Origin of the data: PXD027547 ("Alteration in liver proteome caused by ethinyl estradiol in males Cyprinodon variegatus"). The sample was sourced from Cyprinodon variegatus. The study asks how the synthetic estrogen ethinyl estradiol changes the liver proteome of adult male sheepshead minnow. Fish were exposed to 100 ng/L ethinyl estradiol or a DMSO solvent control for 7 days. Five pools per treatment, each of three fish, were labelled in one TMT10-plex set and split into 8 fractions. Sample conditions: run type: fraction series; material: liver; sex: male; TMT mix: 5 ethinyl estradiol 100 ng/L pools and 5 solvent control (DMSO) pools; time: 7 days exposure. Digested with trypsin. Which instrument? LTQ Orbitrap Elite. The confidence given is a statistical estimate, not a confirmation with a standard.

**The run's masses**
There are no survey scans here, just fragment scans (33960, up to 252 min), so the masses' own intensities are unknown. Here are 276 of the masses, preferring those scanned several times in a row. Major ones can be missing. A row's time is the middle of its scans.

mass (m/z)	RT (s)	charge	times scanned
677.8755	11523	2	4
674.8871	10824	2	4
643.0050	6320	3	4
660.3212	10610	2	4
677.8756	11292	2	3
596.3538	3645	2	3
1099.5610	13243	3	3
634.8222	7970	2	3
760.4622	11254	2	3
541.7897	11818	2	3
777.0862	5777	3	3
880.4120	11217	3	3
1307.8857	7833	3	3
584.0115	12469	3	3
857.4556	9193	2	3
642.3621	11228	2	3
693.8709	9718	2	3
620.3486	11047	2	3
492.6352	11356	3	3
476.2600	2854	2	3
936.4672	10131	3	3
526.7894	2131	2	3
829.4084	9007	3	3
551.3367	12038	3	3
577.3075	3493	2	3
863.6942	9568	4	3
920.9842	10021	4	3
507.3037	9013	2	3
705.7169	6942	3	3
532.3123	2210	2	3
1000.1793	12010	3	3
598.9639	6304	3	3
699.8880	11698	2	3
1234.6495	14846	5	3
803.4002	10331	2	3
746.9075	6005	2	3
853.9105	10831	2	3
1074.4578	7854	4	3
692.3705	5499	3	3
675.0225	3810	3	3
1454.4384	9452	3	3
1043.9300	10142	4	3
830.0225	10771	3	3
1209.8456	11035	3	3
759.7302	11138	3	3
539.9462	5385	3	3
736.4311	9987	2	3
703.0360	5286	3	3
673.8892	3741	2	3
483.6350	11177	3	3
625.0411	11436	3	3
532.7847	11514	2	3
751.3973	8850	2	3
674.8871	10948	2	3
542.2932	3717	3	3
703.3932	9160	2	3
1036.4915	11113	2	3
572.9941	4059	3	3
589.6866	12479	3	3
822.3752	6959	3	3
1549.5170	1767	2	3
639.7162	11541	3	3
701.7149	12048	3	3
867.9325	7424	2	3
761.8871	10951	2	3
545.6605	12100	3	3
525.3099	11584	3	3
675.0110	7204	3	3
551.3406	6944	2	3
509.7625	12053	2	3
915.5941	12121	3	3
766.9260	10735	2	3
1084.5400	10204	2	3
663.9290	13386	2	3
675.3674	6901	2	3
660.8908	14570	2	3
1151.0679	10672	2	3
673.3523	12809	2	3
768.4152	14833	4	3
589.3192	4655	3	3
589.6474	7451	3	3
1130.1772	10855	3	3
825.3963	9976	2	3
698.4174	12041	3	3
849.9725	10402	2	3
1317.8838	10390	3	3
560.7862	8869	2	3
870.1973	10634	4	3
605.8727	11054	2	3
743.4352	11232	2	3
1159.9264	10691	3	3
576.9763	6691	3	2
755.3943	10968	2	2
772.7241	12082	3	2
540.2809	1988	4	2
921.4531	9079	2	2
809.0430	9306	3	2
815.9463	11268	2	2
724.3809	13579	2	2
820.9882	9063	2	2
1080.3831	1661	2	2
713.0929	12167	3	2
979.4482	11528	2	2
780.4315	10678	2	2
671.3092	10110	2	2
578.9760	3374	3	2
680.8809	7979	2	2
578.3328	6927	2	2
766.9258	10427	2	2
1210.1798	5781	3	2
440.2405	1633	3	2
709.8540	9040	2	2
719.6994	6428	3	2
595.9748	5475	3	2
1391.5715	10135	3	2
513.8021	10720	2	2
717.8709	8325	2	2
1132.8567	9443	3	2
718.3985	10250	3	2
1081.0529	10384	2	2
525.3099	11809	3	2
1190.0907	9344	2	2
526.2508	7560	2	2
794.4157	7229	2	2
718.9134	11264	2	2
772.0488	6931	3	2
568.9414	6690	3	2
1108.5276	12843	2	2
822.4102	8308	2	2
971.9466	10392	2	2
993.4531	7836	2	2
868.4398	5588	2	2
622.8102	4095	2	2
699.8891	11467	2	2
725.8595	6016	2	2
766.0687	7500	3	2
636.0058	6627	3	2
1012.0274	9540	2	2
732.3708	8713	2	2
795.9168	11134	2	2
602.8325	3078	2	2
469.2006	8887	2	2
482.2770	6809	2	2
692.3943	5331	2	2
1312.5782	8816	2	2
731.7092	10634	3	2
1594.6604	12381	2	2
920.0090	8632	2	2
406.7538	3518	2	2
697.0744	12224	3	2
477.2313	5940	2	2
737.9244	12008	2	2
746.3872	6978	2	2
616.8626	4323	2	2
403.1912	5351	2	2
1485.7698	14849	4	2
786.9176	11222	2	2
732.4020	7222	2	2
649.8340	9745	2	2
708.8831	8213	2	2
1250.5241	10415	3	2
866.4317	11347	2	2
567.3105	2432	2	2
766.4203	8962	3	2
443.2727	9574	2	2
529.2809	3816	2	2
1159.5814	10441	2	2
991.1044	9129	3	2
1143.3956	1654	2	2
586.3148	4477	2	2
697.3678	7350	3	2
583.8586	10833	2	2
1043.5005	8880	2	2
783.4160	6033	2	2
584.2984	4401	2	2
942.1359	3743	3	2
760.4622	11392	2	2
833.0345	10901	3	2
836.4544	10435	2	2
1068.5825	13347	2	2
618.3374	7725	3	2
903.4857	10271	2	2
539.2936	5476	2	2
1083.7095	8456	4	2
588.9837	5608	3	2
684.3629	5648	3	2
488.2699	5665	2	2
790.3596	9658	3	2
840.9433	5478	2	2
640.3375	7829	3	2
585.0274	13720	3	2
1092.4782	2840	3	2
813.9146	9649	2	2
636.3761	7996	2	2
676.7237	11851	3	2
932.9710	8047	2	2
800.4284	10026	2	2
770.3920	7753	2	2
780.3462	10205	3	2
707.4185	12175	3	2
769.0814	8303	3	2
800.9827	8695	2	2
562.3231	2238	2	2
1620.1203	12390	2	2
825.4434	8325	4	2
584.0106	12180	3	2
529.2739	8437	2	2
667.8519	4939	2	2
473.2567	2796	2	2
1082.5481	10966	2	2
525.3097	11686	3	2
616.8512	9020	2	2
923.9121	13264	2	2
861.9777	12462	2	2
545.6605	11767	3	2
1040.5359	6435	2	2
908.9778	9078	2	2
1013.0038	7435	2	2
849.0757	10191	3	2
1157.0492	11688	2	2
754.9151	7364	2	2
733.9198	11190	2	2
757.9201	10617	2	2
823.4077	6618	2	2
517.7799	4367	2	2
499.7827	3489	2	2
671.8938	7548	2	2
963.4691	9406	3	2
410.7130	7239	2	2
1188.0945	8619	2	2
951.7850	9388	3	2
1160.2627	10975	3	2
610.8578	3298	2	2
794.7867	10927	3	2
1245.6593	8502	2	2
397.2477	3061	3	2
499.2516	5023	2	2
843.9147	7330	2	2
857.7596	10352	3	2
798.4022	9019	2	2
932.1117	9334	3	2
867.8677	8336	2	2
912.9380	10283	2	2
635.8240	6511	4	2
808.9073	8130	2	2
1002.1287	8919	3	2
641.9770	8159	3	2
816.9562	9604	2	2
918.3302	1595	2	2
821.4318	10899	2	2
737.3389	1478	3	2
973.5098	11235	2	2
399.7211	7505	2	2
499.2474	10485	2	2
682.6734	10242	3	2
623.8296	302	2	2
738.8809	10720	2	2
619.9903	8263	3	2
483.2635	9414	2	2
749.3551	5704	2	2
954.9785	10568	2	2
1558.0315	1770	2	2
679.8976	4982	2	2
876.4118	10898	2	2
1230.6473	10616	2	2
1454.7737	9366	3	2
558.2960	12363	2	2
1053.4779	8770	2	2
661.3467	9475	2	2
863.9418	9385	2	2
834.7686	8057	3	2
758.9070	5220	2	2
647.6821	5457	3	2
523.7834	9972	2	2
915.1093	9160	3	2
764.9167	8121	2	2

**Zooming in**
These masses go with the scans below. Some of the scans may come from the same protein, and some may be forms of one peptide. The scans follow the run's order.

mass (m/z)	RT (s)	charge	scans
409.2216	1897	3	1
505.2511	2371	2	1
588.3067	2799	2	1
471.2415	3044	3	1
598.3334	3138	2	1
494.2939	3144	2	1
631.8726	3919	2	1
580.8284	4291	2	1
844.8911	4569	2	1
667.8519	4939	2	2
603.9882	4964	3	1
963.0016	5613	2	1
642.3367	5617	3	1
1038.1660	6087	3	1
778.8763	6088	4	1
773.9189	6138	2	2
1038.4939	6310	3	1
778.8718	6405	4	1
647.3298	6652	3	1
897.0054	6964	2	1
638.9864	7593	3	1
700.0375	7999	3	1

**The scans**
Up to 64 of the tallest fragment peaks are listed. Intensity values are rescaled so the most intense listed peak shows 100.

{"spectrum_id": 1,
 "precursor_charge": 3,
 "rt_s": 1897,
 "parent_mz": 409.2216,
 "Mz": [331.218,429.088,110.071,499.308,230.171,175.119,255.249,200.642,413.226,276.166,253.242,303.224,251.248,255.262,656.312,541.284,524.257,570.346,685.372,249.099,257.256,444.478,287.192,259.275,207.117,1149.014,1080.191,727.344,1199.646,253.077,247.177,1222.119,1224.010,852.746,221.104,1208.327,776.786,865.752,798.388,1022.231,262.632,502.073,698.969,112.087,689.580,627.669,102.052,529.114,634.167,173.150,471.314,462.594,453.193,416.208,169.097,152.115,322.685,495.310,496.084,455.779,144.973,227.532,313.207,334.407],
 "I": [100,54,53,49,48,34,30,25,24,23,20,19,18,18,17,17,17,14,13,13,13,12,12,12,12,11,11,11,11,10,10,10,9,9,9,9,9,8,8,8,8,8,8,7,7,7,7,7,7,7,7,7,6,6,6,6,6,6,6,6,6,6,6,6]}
Annotated peaks:
175.119: y1 +R
276.166: y2 +T
413.226: y3 +H
207.117: y3^2
541.284: y4 +Q
656.312: y5 +D
727.344: y6 +A
798.388: y7 +A
331.218: b1 +(tmt)-T
499.308: b3 +PA
570.346: b4 +A
685.372: b5 +D
524.257: y4-17
262.632: y4-17^2
303.224: a1
471.314: a3
169.097: internal PA
110.071: imm. H
112.087: imm. R-17
230.171: tag ion
Sequences that fit:
#1 (tmt)-TPAADQHTR (99%)

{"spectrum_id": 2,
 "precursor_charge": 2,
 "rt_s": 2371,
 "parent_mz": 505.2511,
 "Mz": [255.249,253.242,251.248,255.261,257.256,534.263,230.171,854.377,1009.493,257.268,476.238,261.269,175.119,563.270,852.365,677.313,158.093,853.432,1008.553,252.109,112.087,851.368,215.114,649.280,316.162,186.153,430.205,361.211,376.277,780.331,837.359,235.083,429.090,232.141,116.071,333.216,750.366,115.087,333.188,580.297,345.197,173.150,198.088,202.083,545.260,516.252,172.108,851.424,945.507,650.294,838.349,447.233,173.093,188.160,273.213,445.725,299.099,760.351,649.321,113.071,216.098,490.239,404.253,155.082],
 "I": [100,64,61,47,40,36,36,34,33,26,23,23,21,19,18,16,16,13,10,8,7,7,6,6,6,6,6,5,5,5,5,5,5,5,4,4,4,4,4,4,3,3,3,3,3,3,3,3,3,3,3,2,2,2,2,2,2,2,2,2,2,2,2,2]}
Annotated peaks:
175.119: y1 +R
232.141: y2 +G
333.188: y3 +T
447.233: y4 +N
534.263: y5 +S
361.211: b1 +(tmt)-M
476.238: b2 +D
563.270: b3 +S
677.313: b4 +N
158.093: y1-17
215.114: y2-17
316.162: y3-17
430.205: y4-17
516.252: y5-18
545.260: b3-18
760.351: b5-18
333.216: a1
649.321: a4
1009.493: prec
112.087: imm. R-17
230.171: tag ion
Sequences that fit:
#1 (tmt)-MDSNTGR (99%)

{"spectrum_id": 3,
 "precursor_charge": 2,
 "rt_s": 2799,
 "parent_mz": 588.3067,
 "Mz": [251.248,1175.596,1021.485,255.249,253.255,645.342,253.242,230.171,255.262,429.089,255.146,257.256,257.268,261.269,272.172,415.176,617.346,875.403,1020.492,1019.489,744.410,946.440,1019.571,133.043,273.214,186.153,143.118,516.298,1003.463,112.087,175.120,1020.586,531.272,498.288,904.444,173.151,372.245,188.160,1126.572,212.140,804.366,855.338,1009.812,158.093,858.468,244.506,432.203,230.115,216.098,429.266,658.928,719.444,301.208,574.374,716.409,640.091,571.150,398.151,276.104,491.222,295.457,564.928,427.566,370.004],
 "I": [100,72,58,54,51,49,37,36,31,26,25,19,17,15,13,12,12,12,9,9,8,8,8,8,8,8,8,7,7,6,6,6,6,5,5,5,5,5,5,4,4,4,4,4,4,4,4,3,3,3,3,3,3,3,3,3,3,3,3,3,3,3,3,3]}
Annotated peaks:
175.120: y1 +R
272.172: y2 +P
432.203: y3 +C(cam)
531.272: y4 +V
804.366: y7 +GSE
875.403: y8 +A
301.208: b1 +(tmt)-A
372.245: b2 +A
429.266: b3 +G
516.298: b4 +S
645.342: b5 +E
744.410: b6 +V
904.444: b7 +C(cam)
158.093: y1-17
255.146: y2-17
415.176: y3-17
498.288: b4-18
273.214: a1
617.346: a5
216.098: internal AGS
112.087: imm. R-17
133.043: imm. C(cam)
230.171: tag ion
Sequences that fit:
#1 (tmt)-AAGSEVC(cam)PR (99%)

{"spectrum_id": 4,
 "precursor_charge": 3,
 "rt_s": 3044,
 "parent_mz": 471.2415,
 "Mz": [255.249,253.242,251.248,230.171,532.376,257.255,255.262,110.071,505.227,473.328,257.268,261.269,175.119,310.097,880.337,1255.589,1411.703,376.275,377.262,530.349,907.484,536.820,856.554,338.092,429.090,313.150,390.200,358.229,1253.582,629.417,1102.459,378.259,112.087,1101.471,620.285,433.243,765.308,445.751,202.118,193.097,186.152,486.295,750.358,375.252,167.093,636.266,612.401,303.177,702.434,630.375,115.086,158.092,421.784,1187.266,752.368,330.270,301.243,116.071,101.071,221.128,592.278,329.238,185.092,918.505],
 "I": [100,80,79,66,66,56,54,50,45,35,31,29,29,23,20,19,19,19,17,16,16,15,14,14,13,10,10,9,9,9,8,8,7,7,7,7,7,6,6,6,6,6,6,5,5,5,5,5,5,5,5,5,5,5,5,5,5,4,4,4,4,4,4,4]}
Annotated peaks:
175.119: y1 +R
532.376: y2 +K(tmt)
907.484: y5 +MED
390.200: b1 +(tmt)-C(cam)
505.227: b2 +D
636.266: b3 +M
765.308: b4 +E
880.337: b5 +D
158.092: y1-17
630.375: y3-17
1411.703: prec
112.087: imm. R-17
230.171: tag ion
Sequences that fit:
#1 (tmt)-C(cam)DMEDK(tmt)R (99%)

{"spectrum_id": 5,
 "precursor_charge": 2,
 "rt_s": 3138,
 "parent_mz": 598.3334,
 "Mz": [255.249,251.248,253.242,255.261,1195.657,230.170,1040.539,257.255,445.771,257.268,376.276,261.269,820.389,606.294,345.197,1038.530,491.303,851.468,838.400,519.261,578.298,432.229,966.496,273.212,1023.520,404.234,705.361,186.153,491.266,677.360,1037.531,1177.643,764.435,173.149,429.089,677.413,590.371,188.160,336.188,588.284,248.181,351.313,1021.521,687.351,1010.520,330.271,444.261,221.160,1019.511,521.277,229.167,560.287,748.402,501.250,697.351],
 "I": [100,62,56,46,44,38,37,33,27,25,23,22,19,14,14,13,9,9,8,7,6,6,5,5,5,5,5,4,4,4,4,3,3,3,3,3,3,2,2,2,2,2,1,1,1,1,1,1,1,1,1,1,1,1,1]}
Annotated peaks:
376.276: y1 +K(tmt)
491.303: y2 +D
590.371: y3 +V
764.435: y5 +SS
851.468: y6 +S
345.197: b1 +(tmt)-D
432.229: b2 +S
519.261: b3 +S
606.294: b4 +S
705.361: b5 +V
820.389: b6 +D
501.250: b3-18
588.284: b4-18
687.351: b5-18
404.234: a2
491.266: a3
578.298: a4
1195.657: prec
230.170: tag ion
Sequences that fit:
#1 (tmt)-DSSSVDK(tmt) (99%)

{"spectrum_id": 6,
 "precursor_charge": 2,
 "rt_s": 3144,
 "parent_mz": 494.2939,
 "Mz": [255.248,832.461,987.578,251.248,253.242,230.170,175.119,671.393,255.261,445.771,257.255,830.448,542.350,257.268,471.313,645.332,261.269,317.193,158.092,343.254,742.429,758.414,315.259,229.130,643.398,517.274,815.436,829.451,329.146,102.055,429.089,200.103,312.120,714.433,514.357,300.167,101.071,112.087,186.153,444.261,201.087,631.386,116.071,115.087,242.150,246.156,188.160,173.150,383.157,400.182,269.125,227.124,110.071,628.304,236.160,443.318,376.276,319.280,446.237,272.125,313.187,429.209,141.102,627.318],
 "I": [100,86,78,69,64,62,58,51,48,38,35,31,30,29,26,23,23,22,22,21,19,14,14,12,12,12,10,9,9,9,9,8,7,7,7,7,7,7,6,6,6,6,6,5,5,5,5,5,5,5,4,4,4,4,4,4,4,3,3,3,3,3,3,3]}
Annotated peaks:
175.119: y1 +R
246.156: y2 +A
317.193: y3 +A
446.237: y4 +E
517.274: y5 +A
645.332: y6 +Q
343.254: b1 +(tmt)-L
471.313: b2 +Q
542.350: b3 +A
671.393: b4 +E
742.429: b5 +A
158.092: y1-17
229.130: y2-17
300.167: y3-17
429.209: y4-17
627.318: y6-18
628.304: y6-17
315.259: a1
443.318: a2
514.357: a3
643.398: a4
714.433: a5
987.578: prec
272.125: internal AEA
329.146: internal QAE
400.182: internal QAEA
101.071: imm. Q
102.055: imm. E
112.087: imm. R-17
230.170: tag ion
Sequences that fit:
#1 (tmt)-LQAEAAR (99%)

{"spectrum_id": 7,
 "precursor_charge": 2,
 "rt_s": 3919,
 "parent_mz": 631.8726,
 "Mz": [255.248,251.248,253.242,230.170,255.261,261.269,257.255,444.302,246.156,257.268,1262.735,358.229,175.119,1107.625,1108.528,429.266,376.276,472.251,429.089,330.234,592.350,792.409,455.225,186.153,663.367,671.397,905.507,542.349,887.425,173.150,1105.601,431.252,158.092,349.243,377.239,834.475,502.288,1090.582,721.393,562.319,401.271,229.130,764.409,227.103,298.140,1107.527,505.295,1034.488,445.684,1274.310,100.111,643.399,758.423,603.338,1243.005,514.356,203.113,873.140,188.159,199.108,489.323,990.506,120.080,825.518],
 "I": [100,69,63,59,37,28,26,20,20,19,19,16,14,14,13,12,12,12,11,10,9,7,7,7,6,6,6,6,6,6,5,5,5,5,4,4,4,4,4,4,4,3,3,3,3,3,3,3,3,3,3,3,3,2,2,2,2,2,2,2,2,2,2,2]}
Annotated peaks:
376.276: y1 +K(tmt)
592.350: y3 +SE
721.393: y4 +E
834.475: y5 +L
905.507: y6 +A
358.229: b1 +(tmt)-Q
429.266: b2 +A
542.349: b3 +L
671.397: b4 +E
758.423: b5 +S
330.234: a1
401.271: a2
514.356: a3
643.399: a4
1262.735: prec
230.170: tag ion
Sequences that fit:
#1 (tmt)-QALESEK(tmt) (85%)
Probably co-isolated: (tmt)-FQGTEPEAR (2+, m/z 632.33): y1 175.119, y2 246.156, y4 472.251, b2 505.295, b3 562.319, b4 663.367, b5 792.409, y8 887.425

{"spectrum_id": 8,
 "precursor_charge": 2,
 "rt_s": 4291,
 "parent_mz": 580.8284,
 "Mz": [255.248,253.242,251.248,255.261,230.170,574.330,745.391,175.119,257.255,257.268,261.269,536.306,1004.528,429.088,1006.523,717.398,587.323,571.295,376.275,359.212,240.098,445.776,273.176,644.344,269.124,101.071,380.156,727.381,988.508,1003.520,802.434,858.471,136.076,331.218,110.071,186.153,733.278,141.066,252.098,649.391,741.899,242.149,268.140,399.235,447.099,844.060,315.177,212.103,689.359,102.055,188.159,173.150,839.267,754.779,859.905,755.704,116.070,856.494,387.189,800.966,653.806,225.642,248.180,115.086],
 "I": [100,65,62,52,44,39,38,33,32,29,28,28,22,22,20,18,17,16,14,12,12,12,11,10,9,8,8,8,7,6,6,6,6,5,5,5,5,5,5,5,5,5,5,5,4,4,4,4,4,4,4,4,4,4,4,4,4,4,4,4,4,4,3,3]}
Annotated peaks:
175.119: y1 +R
574.330: y5
689.359: y6 +D
802.434: y7 +L
359.212: b1 +(tmt)-E
587.323: b3 +LD
644.344: b4 +G
745.391: b5 +T
858.471: b6 +I
399.235: y3-17
727.381: b5-18
331.218: a1
717.398: a5
101.071: imm. Q
102.055: imm. E
230.170: tag ion
Sequences that fit:
#1 (tmt)-ELDGTIQR (99%)

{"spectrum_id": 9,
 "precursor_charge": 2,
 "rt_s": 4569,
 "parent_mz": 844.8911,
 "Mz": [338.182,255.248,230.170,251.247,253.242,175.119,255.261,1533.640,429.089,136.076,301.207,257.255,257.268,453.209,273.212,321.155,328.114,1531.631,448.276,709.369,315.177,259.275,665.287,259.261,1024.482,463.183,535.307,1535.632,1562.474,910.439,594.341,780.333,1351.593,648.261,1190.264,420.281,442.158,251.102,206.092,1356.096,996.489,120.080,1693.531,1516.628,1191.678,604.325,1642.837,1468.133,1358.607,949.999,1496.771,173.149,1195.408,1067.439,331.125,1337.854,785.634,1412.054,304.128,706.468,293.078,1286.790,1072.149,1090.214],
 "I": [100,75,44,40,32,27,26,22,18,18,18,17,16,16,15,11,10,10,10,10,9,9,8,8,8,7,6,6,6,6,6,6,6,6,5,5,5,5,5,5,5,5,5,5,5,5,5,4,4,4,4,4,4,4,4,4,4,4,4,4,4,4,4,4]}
Annotated peaks:
175.119: y1 +R
338.182: y2 +Y
453.209: y3 +D
665.287: y5 +PD
1067.439: y9
301.207: b1 +(tmt)-A
448.276: b2 +F
535.307: b3 +S
709.369: b5 +SS
910.439: b7 +SN
1024.482: b8 +N
1351.593: b11 +PDD
321.155: y2-17
648.261: y5-17
604.325: b4-18
273.212: a1
420.281: a2
996.489: a8
328.114: internal PDD
442.158: internal NPDD
120.080: imm. F
136.076: imm. Y
230.170: tag ion
Sequences that fit:
#1 (tmt)-AFSSSSNNPDDYR (99%)

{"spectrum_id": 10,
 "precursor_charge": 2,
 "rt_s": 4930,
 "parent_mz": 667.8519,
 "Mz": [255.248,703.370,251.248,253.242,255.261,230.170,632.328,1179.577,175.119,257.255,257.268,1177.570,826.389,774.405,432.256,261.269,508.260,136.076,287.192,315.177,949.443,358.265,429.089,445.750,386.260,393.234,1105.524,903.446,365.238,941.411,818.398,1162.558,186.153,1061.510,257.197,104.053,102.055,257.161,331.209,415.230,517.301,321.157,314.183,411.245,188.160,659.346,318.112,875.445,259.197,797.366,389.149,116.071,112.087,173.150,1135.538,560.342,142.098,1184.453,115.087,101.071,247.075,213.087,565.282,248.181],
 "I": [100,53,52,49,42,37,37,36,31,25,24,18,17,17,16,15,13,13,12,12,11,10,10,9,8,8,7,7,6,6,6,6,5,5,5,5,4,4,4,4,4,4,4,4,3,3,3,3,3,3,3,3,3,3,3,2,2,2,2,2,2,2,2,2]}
Annotated peaks:
175.119: y1 +R
331.209: y3 +GV
432.256: y4 +T
818.398: y8
949.443: y9 +M
287.192: b1 +(tmt)-G
386.260: b2 +V
517.301: b3 +M
632.328: b4 +D
703.370: b5 +A
774.405: b6 +A
903.446: b7 +E
1061.510: b9 +TG
257.161: y2-17
314.183: y3-17
415.230: y4-17
259.197: a1
358.265: a2
875.445: a7
318.112: internal MDA
389.149: internal MDAA
102.055: imm. E
104.053: imm. M
112.087: imm. R-17
230.170: tag ion
Sequences that fit:
#1 (tmt)-GVMDAAETGVR (99%)

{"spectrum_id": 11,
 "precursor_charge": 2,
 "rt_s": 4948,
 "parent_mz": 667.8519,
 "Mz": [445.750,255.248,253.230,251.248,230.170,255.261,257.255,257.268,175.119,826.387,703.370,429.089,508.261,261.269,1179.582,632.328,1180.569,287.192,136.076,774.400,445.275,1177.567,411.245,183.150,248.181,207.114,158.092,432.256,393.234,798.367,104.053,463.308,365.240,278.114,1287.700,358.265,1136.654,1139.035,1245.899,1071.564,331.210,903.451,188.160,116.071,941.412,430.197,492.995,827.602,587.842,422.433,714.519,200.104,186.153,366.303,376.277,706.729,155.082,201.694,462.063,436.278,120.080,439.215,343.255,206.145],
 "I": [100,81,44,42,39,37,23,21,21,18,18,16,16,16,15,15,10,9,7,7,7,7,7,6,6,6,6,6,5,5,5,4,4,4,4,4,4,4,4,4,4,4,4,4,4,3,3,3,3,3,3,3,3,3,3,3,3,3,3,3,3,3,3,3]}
Same precursor as scan 10 and at about the same time. Recurring here: scan 10's b1, b4, b5, b6, b7, y1, y3 and y4.
Annotated peaks:
175.119: y1 +R
331.210: y3 +GV
432.256: y4 +T
287.192: b1 +(tmt)-G
632.328: b4 +VMD
703.370: b5 +A
774.400: b6 +A
903.451: b7 +E
158.092: y1-17
358.265: a2
104.053: imm. M
230.170: tag ion
Sequences that fit:
#1 (tmt)-GVMDAAETGVR (90%)

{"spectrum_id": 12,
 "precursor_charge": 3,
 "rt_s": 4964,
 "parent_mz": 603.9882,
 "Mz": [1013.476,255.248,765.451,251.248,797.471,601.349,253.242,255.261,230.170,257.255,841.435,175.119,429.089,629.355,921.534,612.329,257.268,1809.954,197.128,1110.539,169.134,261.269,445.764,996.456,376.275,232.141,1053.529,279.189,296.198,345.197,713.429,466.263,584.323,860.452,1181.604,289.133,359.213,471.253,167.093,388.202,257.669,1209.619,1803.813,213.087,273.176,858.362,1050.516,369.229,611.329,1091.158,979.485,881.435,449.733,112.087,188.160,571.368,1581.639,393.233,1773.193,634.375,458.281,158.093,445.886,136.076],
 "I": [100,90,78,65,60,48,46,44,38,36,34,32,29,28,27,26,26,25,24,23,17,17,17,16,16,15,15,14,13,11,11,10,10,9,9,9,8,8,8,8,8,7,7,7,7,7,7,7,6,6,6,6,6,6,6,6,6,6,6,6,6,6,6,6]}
Annotated peaks:
175.119: y1 +R
601.349: y5
797.471: y7 +PV
1181.604: y11
257.669: b2^2 +(tmt)-QR
629.355: b3 +D
841.435: b5 +PD
449.733: b6^2 +G
1013.476: b7 +D
1110.539: b8 +P
1209.619: b9 +V
158.093: y1-17
289.133: y2-17
388.202: y3-17
584.323: y5-17
612.329: b3-17
881.435: b6-17
996.456: b7-17
1809.954: prec
296.198: internal VPV
112.087: imm. R-17
230.170: tag ion
Sequences that fit:
#1 (tmt)-QRDPDGDPVPVVMR (99%)

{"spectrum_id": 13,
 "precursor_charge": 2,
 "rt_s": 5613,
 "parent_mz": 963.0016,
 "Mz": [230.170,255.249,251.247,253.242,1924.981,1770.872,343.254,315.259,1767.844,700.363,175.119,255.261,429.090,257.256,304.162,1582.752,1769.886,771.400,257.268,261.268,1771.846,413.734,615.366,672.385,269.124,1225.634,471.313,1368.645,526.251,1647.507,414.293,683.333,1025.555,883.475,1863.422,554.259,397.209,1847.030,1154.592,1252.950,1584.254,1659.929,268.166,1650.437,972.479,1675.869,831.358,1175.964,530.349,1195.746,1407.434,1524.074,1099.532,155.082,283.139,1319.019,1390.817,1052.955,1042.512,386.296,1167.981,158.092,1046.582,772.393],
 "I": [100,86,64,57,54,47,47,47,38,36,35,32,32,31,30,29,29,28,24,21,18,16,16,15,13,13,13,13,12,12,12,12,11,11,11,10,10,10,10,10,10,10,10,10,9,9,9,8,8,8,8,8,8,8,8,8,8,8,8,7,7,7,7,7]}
Annotated peaks:
175.119: y1 +R
304.162: y2 +E
700.363: y6
771.400: y7 +A
1042.512: y10 +AAE
1099.532: y11 +G
1582.752: y18
343.254: b1 +(tmt)-L
414.293: b2 +A
471.313: b3 +G
615.366: b5 +SG
672.385: b6 +G
883.475: b9 +PGG
1025.555: b11 +AA
1154.592: b12 +E
1225.634: b13 +A
158.092: y1-17
683.333: y6-17
315.259: a1
386.296: a2
1924.981: prec
268.166: internal PGL
269.124: internal GGPG
283.139: internal PGGA
397.209: internal PGLE
526.251: internal PGLEE
230.170: tag ion
Sequences that fit:
#1 (tmt)-LAGSGGPGGAAEAPGLEER (99%)

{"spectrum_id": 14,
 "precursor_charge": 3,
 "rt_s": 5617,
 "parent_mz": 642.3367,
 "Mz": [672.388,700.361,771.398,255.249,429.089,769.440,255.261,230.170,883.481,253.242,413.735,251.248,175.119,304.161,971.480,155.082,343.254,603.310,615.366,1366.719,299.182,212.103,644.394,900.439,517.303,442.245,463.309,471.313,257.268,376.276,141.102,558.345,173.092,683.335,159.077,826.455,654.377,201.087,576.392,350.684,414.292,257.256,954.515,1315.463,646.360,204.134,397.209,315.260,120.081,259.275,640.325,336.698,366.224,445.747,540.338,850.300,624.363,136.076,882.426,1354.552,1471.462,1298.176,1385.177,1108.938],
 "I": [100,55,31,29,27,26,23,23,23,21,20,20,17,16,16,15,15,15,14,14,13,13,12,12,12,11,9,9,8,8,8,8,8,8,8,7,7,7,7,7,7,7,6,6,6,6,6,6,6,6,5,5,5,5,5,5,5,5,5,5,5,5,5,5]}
Same neutral mass as scan 13, in a different charge state and at about the same time. Recurring here: that scan's b3, b5, b6, b9, y1, y2, y6 and y7.
Annotated peaks:
175.119: y1 +R
304.161: y2 +E
603.310: y5 +GLE
700.361: y6 +P
350.684: y6^2
771.398: y7 +A
900.439: y8 +E
971.480: y9 +A
343.254: b1 +(tmt)-L
414.292: b2 +A
471.313: b3 +G
558.345: b4 +S
615.366: b5 +G
672.388: b6 +G
769.440: b7 +P
826.455: b8 +G
883.481: b9 +G
954.515: b10 +A
683.335: y6-17
882.426: y8-18
540.338: b4-18
654.377: b6-18
315.260: a1
644.394: a6
155.082: internal GP
173.092: internal AE-28
201.087: internal AE
212.103: internal GGP
397.209: internal PGLE
230.170: tag ion
Sequences that fit:
#1 (tmt)-LAGSGGPGGAAEAPGLEER (99%)

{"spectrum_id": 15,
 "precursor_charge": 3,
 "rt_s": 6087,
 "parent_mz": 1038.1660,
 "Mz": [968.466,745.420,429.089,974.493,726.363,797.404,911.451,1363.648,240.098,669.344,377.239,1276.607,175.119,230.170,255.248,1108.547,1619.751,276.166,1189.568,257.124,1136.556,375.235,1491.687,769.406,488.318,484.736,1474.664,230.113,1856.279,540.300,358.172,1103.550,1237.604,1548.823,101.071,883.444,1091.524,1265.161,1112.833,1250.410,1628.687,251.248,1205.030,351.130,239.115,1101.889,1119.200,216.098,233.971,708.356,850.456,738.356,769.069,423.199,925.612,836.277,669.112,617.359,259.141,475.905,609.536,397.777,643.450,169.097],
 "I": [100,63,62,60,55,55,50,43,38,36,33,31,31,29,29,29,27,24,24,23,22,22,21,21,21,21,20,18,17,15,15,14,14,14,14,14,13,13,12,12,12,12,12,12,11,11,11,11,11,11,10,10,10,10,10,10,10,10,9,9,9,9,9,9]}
Annotated peaks:
175.119: y1 +R
276.166: y2 +T
375.235: y3 +V
488.318: y4 +L
617.359: y5 +E
745.420: y6 +Q
974.493: y9 +GGD
1189.568: y11 +SQ
1276.607: y12 +S
1363.648: y13 +S
1491.687: y14 +Q
1619.751: y15 +Q
377.239: b1 +(tmt)-F
540.300: b2 +Y
669.344: b3 +E
726.363: b4 +G
797.404: b5 +A
911.451: b6 +N
968.466: b7 +G
1136.556: b9 +PA
1237.604: b10 +T
259.141: y2-17
1474.664: y14-17
708.356: b4-18
769.406: a5
883.444: a6
169.097: internal PA
216.098: internal QS
230.113: internal TQ
257.124: internal QQ
358.172: internal TQQ
101.071: imm. Q
230.170: tag ion
Sequences that fit:
#1 (tmt)-FYEGANGPATQQQQSSSQGGDQELVTR (99%)

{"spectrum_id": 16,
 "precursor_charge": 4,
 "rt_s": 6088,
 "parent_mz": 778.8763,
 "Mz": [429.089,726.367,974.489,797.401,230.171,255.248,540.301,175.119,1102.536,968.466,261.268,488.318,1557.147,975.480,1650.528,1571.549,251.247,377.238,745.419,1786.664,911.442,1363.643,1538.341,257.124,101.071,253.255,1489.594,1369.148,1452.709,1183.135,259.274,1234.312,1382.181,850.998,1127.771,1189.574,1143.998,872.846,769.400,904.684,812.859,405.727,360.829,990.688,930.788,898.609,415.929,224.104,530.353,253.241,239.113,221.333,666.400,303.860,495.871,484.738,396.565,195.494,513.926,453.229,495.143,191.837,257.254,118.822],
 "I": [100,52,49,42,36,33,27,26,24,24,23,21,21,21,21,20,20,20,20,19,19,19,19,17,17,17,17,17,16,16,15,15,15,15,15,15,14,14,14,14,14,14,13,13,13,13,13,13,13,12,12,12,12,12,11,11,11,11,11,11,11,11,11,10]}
The same neutral mass as scan 15, in a different charge state and at about the same time. Shared peaks include scan 15's b6, b7, y1, y4, y6, y9, y11 and y13.
Annotated peaks:
175.119: y1 +R
488.318: y4 +LVT
745.419: y6 +QE
974.489: y9 +GGD
1102.536: y10 +Q
1189.574: y11 +S
1363.643: y13 +SS
377.238: b1 +(tmt)-F
540.301: b2 +Y
726.367: b4 +EG
797.401: b5 +A
911.442: b6 +N
968.466: b7 +G
101.071: imm. Q
230.171: tag ion
Sequences that fit:
#1 (tmt)-FYEGANGPATQQQQSSSQGGDQELVTR (99%)

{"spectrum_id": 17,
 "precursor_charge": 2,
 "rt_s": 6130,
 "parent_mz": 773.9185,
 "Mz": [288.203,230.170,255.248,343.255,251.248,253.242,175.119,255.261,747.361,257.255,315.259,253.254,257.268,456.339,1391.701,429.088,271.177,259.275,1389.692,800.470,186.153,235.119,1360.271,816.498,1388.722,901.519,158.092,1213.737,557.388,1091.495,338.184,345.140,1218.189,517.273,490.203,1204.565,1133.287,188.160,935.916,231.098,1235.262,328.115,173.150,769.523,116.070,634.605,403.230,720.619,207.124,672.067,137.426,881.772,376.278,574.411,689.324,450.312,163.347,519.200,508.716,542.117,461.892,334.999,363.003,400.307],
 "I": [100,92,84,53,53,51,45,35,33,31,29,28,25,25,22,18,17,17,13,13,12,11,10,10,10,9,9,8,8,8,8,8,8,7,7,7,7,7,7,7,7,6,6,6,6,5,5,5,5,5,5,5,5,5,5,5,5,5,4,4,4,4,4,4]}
Annotated peaks:
175.119: y1 +R
288.203: y2 +L
403.230: y3 +D
517.273: y4 +N
747.361: y6 +TE
1091.495: y9 +TQD
343.255: b1 +(tmt)-L
456.339: b2 +L
557.388: b3 +T
800.470: b5 +QD
901.519: b6 +T
158.092: y1-17
271.177: y2-17
315.259: a1
345.140: internal TQD
230.170: tag ion
Sequences that fit:
#1 (tmt)-LLTQDTENDLR (99%)

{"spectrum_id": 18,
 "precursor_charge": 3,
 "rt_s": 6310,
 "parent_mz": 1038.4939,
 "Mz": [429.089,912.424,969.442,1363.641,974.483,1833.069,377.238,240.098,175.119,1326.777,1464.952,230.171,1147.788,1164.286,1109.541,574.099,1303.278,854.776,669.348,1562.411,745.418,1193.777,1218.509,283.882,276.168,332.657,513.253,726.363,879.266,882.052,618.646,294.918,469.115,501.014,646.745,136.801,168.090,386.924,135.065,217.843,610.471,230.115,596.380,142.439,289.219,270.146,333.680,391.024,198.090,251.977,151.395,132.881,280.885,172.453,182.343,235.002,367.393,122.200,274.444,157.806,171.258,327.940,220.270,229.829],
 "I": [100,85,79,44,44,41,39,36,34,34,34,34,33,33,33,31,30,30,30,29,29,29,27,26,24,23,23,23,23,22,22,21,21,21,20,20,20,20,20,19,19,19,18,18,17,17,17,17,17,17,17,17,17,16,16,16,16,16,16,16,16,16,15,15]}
Compared with scan 15, this peptide measures about 0.98 Da heavier. Recurring here: scan 15's b1, b3, b4, y1, y2, y6, y9 and y13. Shifted by that mass: that scan's b6 to 912.424, b7 to 969.442.
Annotated peaks:
175.119: y1 +R
276.168: y2 +T
745.418: y6
974.483: y9 +GGD
1363.641: y13
377.238: b1 +(tmt)-F
669.348: b3 +YE
726.363: b4 +G
912.424: b6 +AN(deam)
969.442: b7 +G
270.146: internal PAT
230.171: tag ion
Sequences that fit:
#1 (tmt)-FYEGAN(deam)GPATQQQQSSSQGGDQELVTR (80%)

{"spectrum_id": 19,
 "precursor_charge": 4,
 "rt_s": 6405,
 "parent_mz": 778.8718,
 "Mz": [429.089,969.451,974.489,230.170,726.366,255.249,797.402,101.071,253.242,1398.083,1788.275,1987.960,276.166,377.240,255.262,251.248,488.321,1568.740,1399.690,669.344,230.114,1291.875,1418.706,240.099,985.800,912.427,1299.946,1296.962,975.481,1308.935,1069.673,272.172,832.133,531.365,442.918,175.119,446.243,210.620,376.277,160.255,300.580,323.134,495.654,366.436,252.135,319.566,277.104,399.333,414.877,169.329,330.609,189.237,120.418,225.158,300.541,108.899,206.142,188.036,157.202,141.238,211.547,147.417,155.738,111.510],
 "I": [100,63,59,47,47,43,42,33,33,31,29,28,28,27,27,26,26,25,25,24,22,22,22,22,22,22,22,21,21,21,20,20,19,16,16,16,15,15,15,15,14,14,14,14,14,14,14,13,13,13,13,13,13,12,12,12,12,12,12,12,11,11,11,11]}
The same precursor as scan 16, but 5 min later. The peaks in common include that scan's b1, b4, b5, y1, y4 and y9.
Annotated peaks:
175.119: y1 +R
276.166: y2 +T
488.321: y4 +LV
974.489: y9
377.240: b1 +(tmt)-F
669.344: b3 +YE
726.366: b4 +G
797.402: b5 +A
101.071: imm. Q
230.170: tag ion
Sequences that fit:
#1 (tmt)-FYEGANGPATQQQQSSSQGGDQELVTR (90%)

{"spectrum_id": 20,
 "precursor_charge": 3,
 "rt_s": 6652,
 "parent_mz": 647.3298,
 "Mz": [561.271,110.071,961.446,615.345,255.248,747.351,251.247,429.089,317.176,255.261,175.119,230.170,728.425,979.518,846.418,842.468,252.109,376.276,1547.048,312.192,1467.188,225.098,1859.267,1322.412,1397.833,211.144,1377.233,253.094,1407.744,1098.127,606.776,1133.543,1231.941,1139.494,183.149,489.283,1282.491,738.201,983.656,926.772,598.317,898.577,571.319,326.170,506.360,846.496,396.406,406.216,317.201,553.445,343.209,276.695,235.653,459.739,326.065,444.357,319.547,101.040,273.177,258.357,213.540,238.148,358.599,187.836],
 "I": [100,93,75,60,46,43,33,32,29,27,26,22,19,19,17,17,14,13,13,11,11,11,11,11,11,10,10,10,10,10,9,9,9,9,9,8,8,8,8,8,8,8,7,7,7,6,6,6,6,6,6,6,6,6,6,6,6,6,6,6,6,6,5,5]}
Annotated peaks:
175.119: y1 +R
615.345: y5
728.425: y6 +L
842.468: y7 +N
979.518: y8 +H
317.201: b1 +(tmt)-S
561.271: b3 +ED
747.351: b4 +W
846.418: b5 +V
961.446: b6 +D
606.776: b8^2 +HN
598.317: y5-17
183.149: internal LP-28
211.144: internal LP
225.098: internal DH-28
252.109: internal HN
253.094: internal DH
312.192: internal PLT
110.071: imm. H
230.170: tag ion
Sequences that fit:
#1 (tmt)-SEDWVDHNLPLTER (99%)

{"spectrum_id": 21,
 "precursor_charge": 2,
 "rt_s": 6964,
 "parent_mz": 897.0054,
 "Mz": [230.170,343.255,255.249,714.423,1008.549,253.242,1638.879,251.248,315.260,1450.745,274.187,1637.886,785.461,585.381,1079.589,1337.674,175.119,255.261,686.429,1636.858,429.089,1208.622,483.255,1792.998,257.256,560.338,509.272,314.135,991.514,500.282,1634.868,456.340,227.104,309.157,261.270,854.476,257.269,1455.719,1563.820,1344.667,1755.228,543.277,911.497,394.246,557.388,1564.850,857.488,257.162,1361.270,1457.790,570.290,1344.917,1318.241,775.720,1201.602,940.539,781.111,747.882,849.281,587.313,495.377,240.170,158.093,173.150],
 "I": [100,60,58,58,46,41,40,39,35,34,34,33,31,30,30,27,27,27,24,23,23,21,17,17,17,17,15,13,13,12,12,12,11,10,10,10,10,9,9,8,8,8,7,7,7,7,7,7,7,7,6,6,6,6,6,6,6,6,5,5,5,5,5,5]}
Annotated peaks:
175.119: y1 +R
274.187: y2 +V
500.282: y4 +PE
587.313: y5 +S
854.476: y8 +PGI
911.497: y9 +G
1008.549: y10 +P
1079.589: y11 +A
1208.622: y12 +E
1337.674: y13 +E
1450.745: y14 +I
343.255: b1 +(tmt)-I
456.340: b2 +I
585.381: b3 +E
714.423: b4 +E
785.461: b5 +A
158.093: y1-17
257.162: y2-17
483.255: y4-17
570.290: y5-17
991.514: y10-17
315.260: a1
557.388: a3
686.429: a4
1792.998: prec
227.104: internal PE
309.157: internal PGPG
314.135: internal SPE
509.272: internal PGPGIS
230.170: tag ion
Sequences that fit:
#1 (tmt)-IIEEAPGPGISPEVR (99%)

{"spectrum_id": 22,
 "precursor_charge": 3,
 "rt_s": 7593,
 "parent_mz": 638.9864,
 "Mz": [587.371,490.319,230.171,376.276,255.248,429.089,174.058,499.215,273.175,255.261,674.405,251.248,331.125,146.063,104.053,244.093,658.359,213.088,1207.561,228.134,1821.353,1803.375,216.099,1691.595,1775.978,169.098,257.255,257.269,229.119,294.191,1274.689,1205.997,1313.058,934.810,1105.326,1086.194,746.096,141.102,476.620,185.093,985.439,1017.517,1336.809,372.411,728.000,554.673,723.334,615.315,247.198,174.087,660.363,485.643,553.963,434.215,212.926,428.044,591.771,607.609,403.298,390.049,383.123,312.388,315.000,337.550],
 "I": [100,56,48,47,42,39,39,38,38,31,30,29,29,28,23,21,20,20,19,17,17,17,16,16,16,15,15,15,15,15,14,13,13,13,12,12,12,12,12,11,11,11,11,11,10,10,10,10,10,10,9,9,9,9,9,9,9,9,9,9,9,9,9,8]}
Annotated peaks:
376.276: y1 +K(tmt)
490.319: y2 +N
587.371: y3 +P
294.191: y3^2
674.405: y4 +S
174.058: b1 +(ac)-M
146.063: a1
331.125: internal SQD
499.215: internal PASQD
104.053: imm. M
230.171: tag ion
Sequences that fit:
#1 (ac)-MDPASQDINLNSPNK(tmt) (90%)

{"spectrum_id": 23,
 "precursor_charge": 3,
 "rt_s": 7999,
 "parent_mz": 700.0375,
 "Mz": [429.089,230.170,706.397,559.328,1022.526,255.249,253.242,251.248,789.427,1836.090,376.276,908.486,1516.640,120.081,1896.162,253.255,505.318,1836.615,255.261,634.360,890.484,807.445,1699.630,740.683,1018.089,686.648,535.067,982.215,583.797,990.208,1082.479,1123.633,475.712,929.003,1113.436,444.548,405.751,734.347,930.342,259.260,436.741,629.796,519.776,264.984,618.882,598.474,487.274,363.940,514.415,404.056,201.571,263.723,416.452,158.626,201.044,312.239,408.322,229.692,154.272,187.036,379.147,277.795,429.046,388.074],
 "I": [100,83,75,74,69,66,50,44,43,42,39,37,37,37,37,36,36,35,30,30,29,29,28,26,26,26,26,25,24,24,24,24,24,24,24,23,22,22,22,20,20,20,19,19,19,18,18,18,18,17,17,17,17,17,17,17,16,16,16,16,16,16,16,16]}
Annotated peaks:
376.276: y1 +K(tmt)
505.318: y2 +E
634.360: y3 +E
559.328: b3 +(tmt)-ISE
706.397: b4 +F
807.445: b5 +T
908.486: b6 +T
1022.526: b7 +N
789.427: b5-18
890.484: b6-18
120.081: imm. F
230.170: tag ion
Sequences that fit:
#1 (tmt)-ISEFTTNLAEEEEK(tmt) (99%)

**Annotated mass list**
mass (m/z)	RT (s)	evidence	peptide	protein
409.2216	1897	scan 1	(tmt)-TPAADQHTR	Methylcrotonoyl-CoA carboxylase subunit alpha, mitochondrial (A0A3Q2GJS0)
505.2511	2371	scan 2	(tmt)-MDSNTGR	Heterogeneous nuclear ribonucleoprotein A/B (A0A3Q2G9I3)
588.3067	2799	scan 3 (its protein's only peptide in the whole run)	(tmt)-AAGSEVC(cam)PR	Cysteine and glycine-rich protein 1 (A0A3Q2D2M3) (rests on one peptide)
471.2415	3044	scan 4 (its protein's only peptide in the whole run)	(tmt)-C(cam)DMEDK(tmt)R	small monomeric GTPase (A0A3Q2EJA1) (rests on one peptide)
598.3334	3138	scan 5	(tmt)-DSSSVDK(tmt)	Heterogeneous nuclear ribonucleoprotein A/B (A0A3Q2G9I3)
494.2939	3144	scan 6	(tmt)-LQAEAAR	Methylcrotonoyl-CoA carboxylase subunit alpha, mitochondrial (A0A3Q2GJS0)
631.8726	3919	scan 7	(tmt)-QALESEK(tmt)	Myosin-9 (A0A3Q2DV74)
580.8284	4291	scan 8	(tmt)-ELDGTIQR	Myosin-9 (A0A3Q2DV74)
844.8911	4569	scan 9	(tmt)-AFSSSSNNPDDYR	Signal transducer and activator of transcription (A0A3Q2EKZ4)
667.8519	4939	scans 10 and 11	(tmt)-GVMDAAETGVR	Perilipin (A0A3Q2DS47)
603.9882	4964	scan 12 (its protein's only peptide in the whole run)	(tmt)-QRDPDGDPVPVVMR	Rho GTPase-activating protein 1-like (A0A3Q2CZL5) (rests on one peptide)
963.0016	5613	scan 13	(tmt)-LAGSGGPGGAAEAPGLEER	Glutaredoxin 3 (A0A3Q2DER2)
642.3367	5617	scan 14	(tmt)-LAGSGGPGGAAEAPGLEER	Glutaredoxin 3 (A0A3Q2DER2)
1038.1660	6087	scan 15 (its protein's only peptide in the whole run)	(tmt)-FYEGANGPATQQQQSSSQGGDQELVTR	Eukaryotic translation elongation factor 1 delta a (guanine nucleotide exchange protein) (A0A3Q2DKY5) (rests on one peptide)
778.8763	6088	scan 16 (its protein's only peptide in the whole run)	(tmt)-FYEGANGPATQQQQSSSQGGDQELVTR	Eukaryotic translation elongation factor 1 delta a (guanine nucleotide exchange protein) (A0A3Q2DKY5) (rests on one peptide)
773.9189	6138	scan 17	(tmt)-LLTQDTENDLR	Signal transducer and activator of transcription (A0A3Q2EKZ4)
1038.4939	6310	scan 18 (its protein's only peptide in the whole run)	(tmt)-FYEGAN(deam)GPATQQQQSSSQGGDQELVTR (uncertain)	Eukaryotic translation elongation factor 1 delta a (guanine nucleotide exchange protein) (A0A3Q2DKY5), if the peptide is right (rests on one peptide)
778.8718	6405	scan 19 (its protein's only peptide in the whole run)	(tmt)-FYEGANGPATQQQQSSSQGGDQELVTR	Eukaryotic translation elongation factor 1 delta a (guanine nucleotide exchange protein) (A0A3Q2DKY5) (rests on one peptide)
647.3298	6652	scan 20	(tmt)-SEDWVDHNLPLTER	Perilipin (A0A3Q2DS47)
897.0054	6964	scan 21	(tmt)-IIEEAPGPGISPEVR	Methylcrotonoyl-CoA carboxylase subunit alpha, mitochondrial (A0A3Q2GJS0)
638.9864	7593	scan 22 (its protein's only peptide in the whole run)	(ac)-MDPASQDINLNSPNK(tmt)	Tpd52 like 2b (A0A3Q2EH74) (rests on one peptide)
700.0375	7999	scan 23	(tmt)-ISEFTTNLAEEEEK(tmt)	Myosin-9 (A0A3Q2DV74)

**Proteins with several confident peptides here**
- Scans 1, 6 and 21: 3 peptides of Methylcrotonoyl-CoA carboxylase subunit alpha, mitochondrial (A0A3Q2GJS0). These scans cover residues 180-186, 274-288 and 396-404 of its 711 residues.
- Scans 2 and 5: 2 peptides of Heterogeneous nuclear ribonucleoprotein A/B (A0A3Q2G9I3). These scans cover residues 86-92 and 103-109 of its 312 residues.
- Scans 7, 8 and 23: 3 peptides of Myosin-9 (A0A3Q2DV74). These scans cover residues 1000-1013, 1219-1225 and 1392-1399 of its 1697 residues.
- Scans 9 and 17: 2 peptides of Signal transducer and activator of transcription (A0A3Q2EKZ4). These scans cover residues 154-164 and 538-550 of its 787 residues.
- Scans 10, 11 and 20: 2 peptides of Perilipin (A0A3Q2DS47). These scans cover residues 58-68 and 178-191 of its 426 residues.